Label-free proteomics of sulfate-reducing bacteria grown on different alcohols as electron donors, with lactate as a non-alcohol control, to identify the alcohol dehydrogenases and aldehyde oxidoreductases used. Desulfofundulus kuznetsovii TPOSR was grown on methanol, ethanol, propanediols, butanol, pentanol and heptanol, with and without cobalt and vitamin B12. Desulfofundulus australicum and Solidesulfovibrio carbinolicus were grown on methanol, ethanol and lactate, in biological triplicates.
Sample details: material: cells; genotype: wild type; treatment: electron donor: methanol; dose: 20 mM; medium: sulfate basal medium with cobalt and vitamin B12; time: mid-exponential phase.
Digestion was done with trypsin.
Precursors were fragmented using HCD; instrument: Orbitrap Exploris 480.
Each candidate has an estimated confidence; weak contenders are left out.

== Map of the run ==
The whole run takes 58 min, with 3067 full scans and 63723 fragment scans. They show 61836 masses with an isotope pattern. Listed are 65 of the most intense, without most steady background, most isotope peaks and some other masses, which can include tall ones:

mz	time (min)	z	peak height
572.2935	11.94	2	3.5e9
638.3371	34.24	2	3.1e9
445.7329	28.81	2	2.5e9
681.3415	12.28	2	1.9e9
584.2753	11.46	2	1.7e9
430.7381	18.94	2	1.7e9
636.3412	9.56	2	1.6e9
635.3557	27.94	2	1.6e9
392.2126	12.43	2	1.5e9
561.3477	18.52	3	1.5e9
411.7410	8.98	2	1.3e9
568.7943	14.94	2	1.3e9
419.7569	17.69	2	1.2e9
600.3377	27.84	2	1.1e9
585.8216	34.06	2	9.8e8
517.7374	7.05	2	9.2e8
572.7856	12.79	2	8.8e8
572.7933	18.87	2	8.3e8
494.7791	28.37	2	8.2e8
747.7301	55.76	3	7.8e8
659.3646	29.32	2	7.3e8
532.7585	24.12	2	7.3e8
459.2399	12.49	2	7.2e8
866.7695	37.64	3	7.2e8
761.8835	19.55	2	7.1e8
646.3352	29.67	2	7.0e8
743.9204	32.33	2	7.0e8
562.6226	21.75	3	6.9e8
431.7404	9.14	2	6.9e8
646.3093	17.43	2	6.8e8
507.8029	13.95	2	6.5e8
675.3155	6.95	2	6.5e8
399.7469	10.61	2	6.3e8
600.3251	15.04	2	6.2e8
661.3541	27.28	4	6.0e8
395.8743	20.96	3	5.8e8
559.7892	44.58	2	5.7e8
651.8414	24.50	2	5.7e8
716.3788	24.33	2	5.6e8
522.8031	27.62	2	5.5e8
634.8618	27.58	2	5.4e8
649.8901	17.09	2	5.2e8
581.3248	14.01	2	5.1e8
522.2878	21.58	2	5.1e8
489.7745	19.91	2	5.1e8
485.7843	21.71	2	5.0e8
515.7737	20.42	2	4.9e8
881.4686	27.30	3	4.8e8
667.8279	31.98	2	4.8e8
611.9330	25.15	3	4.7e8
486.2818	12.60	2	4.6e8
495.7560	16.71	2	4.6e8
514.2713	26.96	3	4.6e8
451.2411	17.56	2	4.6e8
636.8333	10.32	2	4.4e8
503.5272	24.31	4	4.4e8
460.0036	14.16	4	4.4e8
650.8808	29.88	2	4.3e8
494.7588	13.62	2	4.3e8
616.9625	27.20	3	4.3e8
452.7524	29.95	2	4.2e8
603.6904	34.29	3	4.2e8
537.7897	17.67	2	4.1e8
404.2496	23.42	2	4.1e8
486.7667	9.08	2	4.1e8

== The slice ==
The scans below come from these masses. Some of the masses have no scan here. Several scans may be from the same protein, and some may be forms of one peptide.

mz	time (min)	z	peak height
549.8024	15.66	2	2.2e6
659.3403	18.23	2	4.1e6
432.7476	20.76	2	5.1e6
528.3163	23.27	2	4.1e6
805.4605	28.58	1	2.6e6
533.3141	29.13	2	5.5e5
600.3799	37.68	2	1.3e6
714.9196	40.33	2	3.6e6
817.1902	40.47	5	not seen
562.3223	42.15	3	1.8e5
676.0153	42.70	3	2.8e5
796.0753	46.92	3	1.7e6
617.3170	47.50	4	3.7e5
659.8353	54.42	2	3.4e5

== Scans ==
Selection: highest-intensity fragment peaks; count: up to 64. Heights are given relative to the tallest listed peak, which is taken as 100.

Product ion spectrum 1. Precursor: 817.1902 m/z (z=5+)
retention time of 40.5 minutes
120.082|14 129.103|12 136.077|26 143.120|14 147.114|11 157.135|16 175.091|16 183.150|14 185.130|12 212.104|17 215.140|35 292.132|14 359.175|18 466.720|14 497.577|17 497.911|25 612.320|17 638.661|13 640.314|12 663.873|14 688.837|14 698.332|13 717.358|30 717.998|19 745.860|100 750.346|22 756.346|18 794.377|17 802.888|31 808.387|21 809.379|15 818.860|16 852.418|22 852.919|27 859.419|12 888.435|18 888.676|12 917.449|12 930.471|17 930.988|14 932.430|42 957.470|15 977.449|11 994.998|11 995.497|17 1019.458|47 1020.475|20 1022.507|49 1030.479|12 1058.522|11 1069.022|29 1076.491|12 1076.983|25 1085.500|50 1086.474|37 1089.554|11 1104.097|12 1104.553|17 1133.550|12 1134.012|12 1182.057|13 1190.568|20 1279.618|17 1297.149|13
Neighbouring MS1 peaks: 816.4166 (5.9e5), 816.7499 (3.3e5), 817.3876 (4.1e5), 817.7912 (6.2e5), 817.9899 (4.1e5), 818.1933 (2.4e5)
First choice: none found

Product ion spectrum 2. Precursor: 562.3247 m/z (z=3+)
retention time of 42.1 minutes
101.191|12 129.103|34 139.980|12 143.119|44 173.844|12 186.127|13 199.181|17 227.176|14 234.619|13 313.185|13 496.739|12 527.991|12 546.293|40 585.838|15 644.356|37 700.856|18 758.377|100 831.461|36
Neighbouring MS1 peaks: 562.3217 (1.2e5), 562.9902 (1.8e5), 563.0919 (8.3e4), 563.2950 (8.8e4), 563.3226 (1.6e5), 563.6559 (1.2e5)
First choice: LLVTDQAITAIADAAAK, possible
Peak identities: [(546.29, "y6"), (831.46, "y9"), (129.10, "y1-H2O"), (199.18, "a2"), (227.18, "b2"), (313.19, "int QAI")]

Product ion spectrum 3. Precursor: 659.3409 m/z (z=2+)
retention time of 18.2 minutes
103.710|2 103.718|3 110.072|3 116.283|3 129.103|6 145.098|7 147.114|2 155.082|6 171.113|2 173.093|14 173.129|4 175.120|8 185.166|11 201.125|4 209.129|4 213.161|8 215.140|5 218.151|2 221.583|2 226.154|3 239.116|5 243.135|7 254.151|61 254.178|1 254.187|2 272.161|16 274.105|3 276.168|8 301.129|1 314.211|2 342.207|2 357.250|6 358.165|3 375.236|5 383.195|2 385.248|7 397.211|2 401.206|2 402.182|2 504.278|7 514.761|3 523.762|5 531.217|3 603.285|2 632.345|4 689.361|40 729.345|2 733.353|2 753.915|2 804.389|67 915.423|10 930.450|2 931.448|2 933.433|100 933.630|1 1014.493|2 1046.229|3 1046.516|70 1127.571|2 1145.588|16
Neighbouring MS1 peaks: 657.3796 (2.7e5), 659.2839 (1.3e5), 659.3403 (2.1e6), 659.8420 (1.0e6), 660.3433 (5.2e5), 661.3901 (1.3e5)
First choice: ATVLEDGQEVTR, confident
Peak identities: [(933.43, "y8"), (1046.52, "y9"), (804.39, "y7"), (254.15, "b3-H2O"), (689.36, "y6"), (1145.59, "y10"), (272.16, "b3"), (173.09, "b2"), (185.17, "int VL-CO"), (915.42, "y8-H2O"), (276.17, "y2"), (175.12, "y1"), (213.16, "int VL"), (385.25, "b4"), (243.14, "int LE"), (145.10, "a2"), (504.28, "y4"), (155.08, "b2-H2O"), (357.25, "a4"), (523.76, "y9²⁺"), (215.14, "int LE-CO"), (375.24, "y3"), (201.13, "int TV"), (173.13, "int TV-CO"), (632.35, "y5"), (514.76, "y9-H2O²⁺"), (358.17, "int LED"), (1127.57, "y10-H2O"), (342.21, "int VLE"), (314.21, "int TVL")]

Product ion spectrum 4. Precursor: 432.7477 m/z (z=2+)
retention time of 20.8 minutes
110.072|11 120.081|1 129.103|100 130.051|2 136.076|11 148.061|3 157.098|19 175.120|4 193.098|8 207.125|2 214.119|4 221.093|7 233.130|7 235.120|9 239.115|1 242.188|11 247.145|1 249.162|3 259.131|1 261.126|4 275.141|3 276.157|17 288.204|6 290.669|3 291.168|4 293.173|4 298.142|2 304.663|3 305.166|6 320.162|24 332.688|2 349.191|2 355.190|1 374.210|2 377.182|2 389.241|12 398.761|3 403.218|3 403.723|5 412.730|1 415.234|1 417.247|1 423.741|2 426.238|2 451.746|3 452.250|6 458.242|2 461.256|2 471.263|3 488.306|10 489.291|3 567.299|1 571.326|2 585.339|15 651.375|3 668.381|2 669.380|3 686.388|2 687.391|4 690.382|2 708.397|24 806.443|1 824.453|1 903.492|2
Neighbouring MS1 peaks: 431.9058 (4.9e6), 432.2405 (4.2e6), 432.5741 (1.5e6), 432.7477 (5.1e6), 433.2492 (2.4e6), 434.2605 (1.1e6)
First choice: GVGYVLKE, confident
Peak identities: [(129.10, "a2"), (708.40, "y6"), (320.16, "int VGY"), (157.10, "b2"), (276.16, "y2"), (389.24, "y3"), (242.19, "int LK"), (136.08, "imm(Y)"), (488.31, "y4"), (193.10, "int GY-CO"), (221.09, "int GY"), (214.12, "b3"), (148.06, "y1"), (651.38, "y5"), (349.19, "a4"), (423.74, "precursor-H2O²⁺"), (571.33, "b6-H2O"), (377.18, "b4"), (130.05, "y1-H2O"), (458.24, "b5-H2O"), (690.38, "y6-H2O"), (259.13, "y2-NH3")]
Probably co-isolated: PYIPHTPAEIR (3+, m/z 431.91): y1 175.12, b2 261.13, y2 288.20, b3 374.21, y3 417.25, b4 471.26, y5 585.34, y6 686.39

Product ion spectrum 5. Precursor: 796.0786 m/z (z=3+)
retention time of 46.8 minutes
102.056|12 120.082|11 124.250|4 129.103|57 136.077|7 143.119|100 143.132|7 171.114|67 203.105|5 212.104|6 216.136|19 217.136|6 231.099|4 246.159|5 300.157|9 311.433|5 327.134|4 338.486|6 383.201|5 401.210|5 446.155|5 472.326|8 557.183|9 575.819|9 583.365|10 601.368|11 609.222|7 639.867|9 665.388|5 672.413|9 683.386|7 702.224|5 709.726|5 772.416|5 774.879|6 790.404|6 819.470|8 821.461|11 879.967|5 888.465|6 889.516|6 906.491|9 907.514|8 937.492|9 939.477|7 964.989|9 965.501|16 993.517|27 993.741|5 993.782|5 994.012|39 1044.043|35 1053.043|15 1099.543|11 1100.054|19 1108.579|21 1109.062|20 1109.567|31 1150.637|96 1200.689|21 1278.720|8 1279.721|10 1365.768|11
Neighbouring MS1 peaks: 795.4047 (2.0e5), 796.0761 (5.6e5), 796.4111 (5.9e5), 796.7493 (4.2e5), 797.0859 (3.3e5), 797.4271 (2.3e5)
First choice: GLETGGDDYLSKPFSFAELLAR, confident
Peak identities: [(143.12, "a2"), (1150.64, "y10"), (171.11, "b2"), (994.01, "y18²⁺ isotope"), (1044.04, "y19²⁺"), (993.52, "y18²⁺"), (216.14, "int SK"), (1100.05, "y20-NH3²⁺"), (102.06, "imm(E)"), (1365.77, "y12"), (601.37, "y5"), (821.46, "y14²⁺"), (1099.54, "y20-H2O²⁺"), (120.08, "imm(F)"), (583.37, "y5-H2O"), (1279.72, "y11 isotope"), (575.82, "y10²⁺"), (906.49, "y8"), (964.99, "y17²⁺"), (639.87, "y11²⁺"), (300.16, "b3"), (672.41, "y6"), (819.47, "y7"), (472.33, "y4"), (1278.72, "y11"), (136.08, "imm(Y)"), (683.39, "y12²⁺"), (790.40, "precursor-NH3³⁺"), (203.11, "int ET-CO"), (383.20, "b4-H2O"), (401.21, "b4"), (246.16, "y2"), (231.10, "int ET")]

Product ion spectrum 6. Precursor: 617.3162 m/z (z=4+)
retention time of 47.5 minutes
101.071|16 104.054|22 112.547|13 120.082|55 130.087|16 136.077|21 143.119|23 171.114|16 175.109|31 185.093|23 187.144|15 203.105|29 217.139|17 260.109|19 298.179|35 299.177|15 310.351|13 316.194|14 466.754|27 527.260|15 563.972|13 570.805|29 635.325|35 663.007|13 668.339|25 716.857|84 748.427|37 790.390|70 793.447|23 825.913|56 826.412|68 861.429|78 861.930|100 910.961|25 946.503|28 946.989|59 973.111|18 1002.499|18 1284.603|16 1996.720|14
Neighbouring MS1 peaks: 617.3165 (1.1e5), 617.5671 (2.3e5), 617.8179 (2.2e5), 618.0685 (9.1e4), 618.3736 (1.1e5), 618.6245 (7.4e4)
First choice: TTLMQAVAAFYEAHPELDRFR, probable
Peak identities: [(861.93, "y14²⁺ isotope"), (716.86, "y11²⁺"), (861.43, "y14²⁺"), (790.39, "y12²⁺"), (826.41, "y13²⁺ isotope"), (825.91, "y13²⁺"), (120.08, "imm(F)"), (298.18, "b3-H2O"), (635.33, "y10²⁺"), (175.11, "a2"), (203.11, "b2"), (570.81, "y9²⁺"), (466.75, "y7²⁺"), (910.96, "y15²⁺"), (143.12, "int AV-CO"), (185.09, "b2-H2O"), (104.05, "imm(M)"), (136.08, "imm(Y)"), (260.11, "int MQ"), (171.11, "int AV"), (101.07, "imm(Q)"), (527.26, "y12³⁺"), (316.19, "b3")]

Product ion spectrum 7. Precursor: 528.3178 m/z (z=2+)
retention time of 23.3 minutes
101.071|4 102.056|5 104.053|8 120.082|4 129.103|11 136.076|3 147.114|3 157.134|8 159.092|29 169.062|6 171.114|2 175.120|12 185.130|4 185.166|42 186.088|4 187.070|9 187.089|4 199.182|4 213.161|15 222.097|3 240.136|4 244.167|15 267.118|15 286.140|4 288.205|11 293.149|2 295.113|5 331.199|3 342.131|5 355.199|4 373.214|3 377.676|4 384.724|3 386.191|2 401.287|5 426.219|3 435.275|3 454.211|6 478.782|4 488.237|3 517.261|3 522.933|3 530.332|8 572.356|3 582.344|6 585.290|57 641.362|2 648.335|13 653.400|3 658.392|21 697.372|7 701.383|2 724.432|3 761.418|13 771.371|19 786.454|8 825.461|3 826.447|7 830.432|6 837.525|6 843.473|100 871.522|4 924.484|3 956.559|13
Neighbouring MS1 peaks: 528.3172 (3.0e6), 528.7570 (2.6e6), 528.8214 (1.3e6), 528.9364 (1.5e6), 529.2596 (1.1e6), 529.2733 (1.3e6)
First choice: VLGQQELLR, confident
Peak identities: [(843.47, "y7"), (185.17, "a2"), (658.39, "y5"), (213.16, "b2"), (956.56, "y8"), (175.12, "y1"), (288.21, "y2"), (530.33, "y4"), (786.45, "y6"), (826.45, "y7-NH3"), (102.06, "imm(E)"), (401.29, "y3"), (478.78, "y8²⁺"), (101.07, "imm(Q)"), (186.09, "int GQ"), (384.72, "y6-H2O²⁺"), (825.46, "y7-H2O"), (171.11, "int LG"), (641.36, "y5-NH3")]
Probably co-isolated: EGVWPDEPK (2+, m/z 528.76): y1 147.11, y2 244.17, b3 286.14, y4 488.24, y5 585.29, y6 771.37

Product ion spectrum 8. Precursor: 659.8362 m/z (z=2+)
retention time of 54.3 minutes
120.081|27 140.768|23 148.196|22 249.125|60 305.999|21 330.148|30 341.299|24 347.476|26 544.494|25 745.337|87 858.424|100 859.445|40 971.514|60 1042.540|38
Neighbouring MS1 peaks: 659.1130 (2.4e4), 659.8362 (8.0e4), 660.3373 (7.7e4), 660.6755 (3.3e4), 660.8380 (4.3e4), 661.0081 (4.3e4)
First choice: EFALLEYFMR, probable
Peak identities: [(858.42, "y6"), (745.34, "y5"), (249.13, "a2"), (971.51, "y7"), (1042.54, "y8"), (330.15, "b3-H2O"), (120.08, "imm(F)")]

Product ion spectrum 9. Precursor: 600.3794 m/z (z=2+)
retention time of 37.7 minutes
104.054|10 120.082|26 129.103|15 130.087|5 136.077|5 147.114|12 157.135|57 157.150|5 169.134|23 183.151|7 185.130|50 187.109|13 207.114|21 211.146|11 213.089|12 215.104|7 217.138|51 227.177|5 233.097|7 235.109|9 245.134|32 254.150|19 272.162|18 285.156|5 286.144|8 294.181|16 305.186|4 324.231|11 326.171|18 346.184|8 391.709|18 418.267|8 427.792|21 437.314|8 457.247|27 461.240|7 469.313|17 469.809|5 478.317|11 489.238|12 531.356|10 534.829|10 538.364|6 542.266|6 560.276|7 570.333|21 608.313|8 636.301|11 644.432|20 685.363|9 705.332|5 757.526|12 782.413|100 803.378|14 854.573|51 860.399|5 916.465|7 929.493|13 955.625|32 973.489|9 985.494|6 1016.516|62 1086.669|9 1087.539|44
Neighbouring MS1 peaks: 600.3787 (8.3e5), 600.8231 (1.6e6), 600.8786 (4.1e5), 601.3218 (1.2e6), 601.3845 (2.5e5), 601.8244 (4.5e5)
First choice: IMTPIIILSAK, confident
Peak identities: [(217.14, "a2"), (854.57, "y8"), (955.63, "y9"), (245.13, "b2"), (427.79, "y8²⁺"), (644.43, "y6"), (469.31, "y9-H2O²⁺"), (129.10, "y1-H2O"), (757.53, "y7"), (147.11, "y1"), (478.32, "y9²⁺"), (324.23, "int PII"), (104.05, "imm(M)"), (534.83, "y10-H2O²⁺"), (531.36, "y5"), (1086.67, "y10"), (346.18, "b3"), (437.31, "int PIII"), (418.27, "y4"), (469.81, "y9-NH3²⁺"), (130.09, "y1-NH3"), (305.19, "y3")]
Probably co-isolated: LASFPDIYFK (2+, m/z 600.82): b2 185.13, b3 272.16, y2 294.18, y3 457.25, y4 570.33, y5 685.36, y6 782.41, y8 1016.52

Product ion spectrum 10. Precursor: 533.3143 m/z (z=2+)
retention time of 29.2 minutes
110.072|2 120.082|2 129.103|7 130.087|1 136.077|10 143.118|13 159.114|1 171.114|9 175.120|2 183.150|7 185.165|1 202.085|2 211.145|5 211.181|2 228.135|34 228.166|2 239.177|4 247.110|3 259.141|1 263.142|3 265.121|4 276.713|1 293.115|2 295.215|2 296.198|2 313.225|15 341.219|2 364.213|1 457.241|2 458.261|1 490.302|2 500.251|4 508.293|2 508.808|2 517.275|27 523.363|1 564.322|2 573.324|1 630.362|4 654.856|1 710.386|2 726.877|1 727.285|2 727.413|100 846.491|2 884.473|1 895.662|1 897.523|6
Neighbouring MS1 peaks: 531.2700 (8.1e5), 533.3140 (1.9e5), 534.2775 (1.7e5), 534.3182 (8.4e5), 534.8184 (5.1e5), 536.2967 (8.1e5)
First choice: no peptide assigned

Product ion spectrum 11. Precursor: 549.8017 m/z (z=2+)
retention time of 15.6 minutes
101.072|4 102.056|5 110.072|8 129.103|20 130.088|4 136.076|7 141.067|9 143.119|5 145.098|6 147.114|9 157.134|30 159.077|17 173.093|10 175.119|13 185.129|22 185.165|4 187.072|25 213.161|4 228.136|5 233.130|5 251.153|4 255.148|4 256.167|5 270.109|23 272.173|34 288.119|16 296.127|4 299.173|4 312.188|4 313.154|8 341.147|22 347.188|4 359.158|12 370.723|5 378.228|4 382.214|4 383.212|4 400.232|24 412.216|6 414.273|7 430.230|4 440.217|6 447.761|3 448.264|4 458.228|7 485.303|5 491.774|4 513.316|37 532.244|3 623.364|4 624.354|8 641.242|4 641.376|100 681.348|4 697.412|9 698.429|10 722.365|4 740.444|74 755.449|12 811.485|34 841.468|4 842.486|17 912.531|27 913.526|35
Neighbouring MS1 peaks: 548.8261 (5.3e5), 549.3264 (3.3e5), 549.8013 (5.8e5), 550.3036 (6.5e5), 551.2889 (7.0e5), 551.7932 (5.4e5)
First choice: GETAVQLQPR, confident
Peak identities: [(641.38, "y5"), (740.44, "y6"), (513.32, "y4"), (272.17, "y2"), (811.49, "y7"), (912.53, "y8"), (187.07, "b2"), (400.23, "y3"), (270.11, "b3-H2O"), (341.15, "b4-H2O"), (159.08, "a2"), (288.12, "b3"), (175.12, "y1"), (359.16, "b4"), (173.09, "int TA"), (624.35, "y5-NH3"), (458.23, "b5"), (145.10, "int TA-CO"), (440.22, "b5-H2O"), (370.72, "y6²⁺"), (228.14, "int VQ"), (102.06, "imm(E)"), (255.15, "y2-NH3"), (430.23, "a5"), (448.26, "y8-H2O²⁺ isotope"), (101.07, "imm(Q)"), (299.17, "int AVQ"), (447.76, "y8-H2O²⁺")]

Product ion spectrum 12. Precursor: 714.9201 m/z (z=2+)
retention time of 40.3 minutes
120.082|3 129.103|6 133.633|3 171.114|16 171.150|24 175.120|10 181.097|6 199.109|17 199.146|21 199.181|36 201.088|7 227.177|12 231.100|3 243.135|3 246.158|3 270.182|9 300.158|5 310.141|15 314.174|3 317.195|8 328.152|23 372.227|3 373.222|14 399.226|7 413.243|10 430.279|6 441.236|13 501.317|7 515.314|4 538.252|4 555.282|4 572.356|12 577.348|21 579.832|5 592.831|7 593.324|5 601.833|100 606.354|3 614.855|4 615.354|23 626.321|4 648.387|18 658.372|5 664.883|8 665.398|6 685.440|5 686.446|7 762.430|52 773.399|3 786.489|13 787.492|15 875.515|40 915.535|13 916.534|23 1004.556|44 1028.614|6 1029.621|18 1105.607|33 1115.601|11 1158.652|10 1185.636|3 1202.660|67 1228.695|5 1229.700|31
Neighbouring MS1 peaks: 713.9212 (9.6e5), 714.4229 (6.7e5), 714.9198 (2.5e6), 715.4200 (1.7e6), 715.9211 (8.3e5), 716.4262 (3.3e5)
First choice: ILPTEINAFLAAR, confident
Peak identities: [(601.83, "y11²⁺"), (1202.66, "y11"), (762.43, "y7"), (1004.56, "y9"), (875.52, "y8"), (199.18, "a2"), (1105.61, "y10"), (328.15, "int PTE"), (577.35, "y5"), (648.39, "y6"), (199.11, "int PT"), (171.11, "int PT-CO"), (310.14, "int PTE-H2O"), (441.24, "int LPTE"), (227.18, "b2"), (175.12, "y1"), (317.20, "y3"), (592.83, "y11-H2O²⁺"), (430.28, "y4"), (181.10, "int PT-H2O"), (593.32, "y11-NH3²⁺"), (658.37, "y12²⁺"), (555.28, "int PTEIN"), (626.32, "int PTEINA"), (246.16, "y2"), (231.10, "int TE"), (243.14, "int EI"), (1185.64, "y11-NH3"), (120.08, "imm(F)")]

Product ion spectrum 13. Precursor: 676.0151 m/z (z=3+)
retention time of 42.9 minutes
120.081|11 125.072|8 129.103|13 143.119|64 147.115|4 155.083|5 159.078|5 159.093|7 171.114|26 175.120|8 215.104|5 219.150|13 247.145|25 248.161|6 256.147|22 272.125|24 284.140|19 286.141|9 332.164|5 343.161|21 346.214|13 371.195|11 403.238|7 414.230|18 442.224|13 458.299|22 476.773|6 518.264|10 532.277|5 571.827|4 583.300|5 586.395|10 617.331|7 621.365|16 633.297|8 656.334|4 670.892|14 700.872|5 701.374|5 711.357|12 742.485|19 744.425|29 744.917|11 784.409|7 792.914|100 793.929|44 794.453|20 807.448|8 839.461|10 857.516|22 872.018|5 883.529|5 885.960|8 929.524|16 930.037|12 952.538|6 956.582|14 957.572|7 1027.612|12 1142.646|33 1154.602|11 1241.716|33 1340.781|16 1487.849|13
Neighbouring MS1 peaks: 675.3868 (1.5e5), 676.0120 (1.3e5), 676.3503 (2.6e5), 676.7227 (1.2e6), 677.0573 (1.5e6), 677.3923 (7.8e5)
First choice: unidentified
A peptide near this m/z would explain some peaks: AVDGVVFVVDAVDGVKPLTK (3+, m/z 676.72): y1 147.12, b2 171.11, y2 248.16, b3 286.14, b4 343.16, y4 458.30, y5 586.40, y7 742.49, y9 956.58, y10 1027.61, y11 1142.65, y12 1241.72, y13 1340.78, y14 1487.85

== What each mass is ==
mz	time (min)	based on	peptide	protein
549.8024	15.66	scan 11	GETAVQLQPR	DNA-binding response regulator (A0A4P6HQY4)
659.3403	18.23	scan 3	ATVLEDGQEVTR	Clp protease (A0A4V0YR88)
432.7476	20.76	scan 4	GVGYVLKE	DNA-binding response regulator (A0A4P6HQY4)
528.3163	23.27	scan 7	VLGQQELLR	Clp protease (A0A4V0YR88)
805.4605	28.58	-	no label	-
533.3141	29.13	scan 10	no label	-
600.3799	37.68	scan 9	IMTPIIILSAK	DNA-binding response regulator (A0A4P6HQY4)
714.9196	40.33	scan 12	ILPTEINAFLAAR	Clp protease (A0A4V0YR88)
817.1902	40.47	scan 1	no label	-
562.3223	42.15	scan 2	LLVTDQAITAIADAAAK (uncertain)	Clp protease (A0A4V0YR88), if the peptide is right
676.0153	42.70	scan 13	no label	-
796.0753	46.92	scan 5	GLETGGDDYLSKPFSFAELLAR	DNA-binding response regulator (A0A4P6HQY4)
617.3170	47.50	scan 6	TTLMQAVAAFYEAHPELDRFR	Clp protease (A0A4V0YR88)
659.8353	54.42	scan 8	EFALLEYFMR	DNA-binding response regulator (A0A4P6HQY4)

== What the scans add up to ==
- Scans 3, 6, 7 and 12: 4 peptides of Clp protease (C3Y92_17615, A0A4V0YR88, Solidesulfovibrio carbinolicus). These scans cover residues 5-26, 55-75 and 168-179 of its 372 residues. Scan 2 may belong here too.
- Scans 4, 5, 8, 9 and 11: 5 peptides of DNA-binding response regulator (C3Y92_19765, A0A4P6HQY4, Solidesulfovibrio carbinolicus). These scans cover residues 71-81, 90-111, 145-164 and 216-223 of its 223 residues.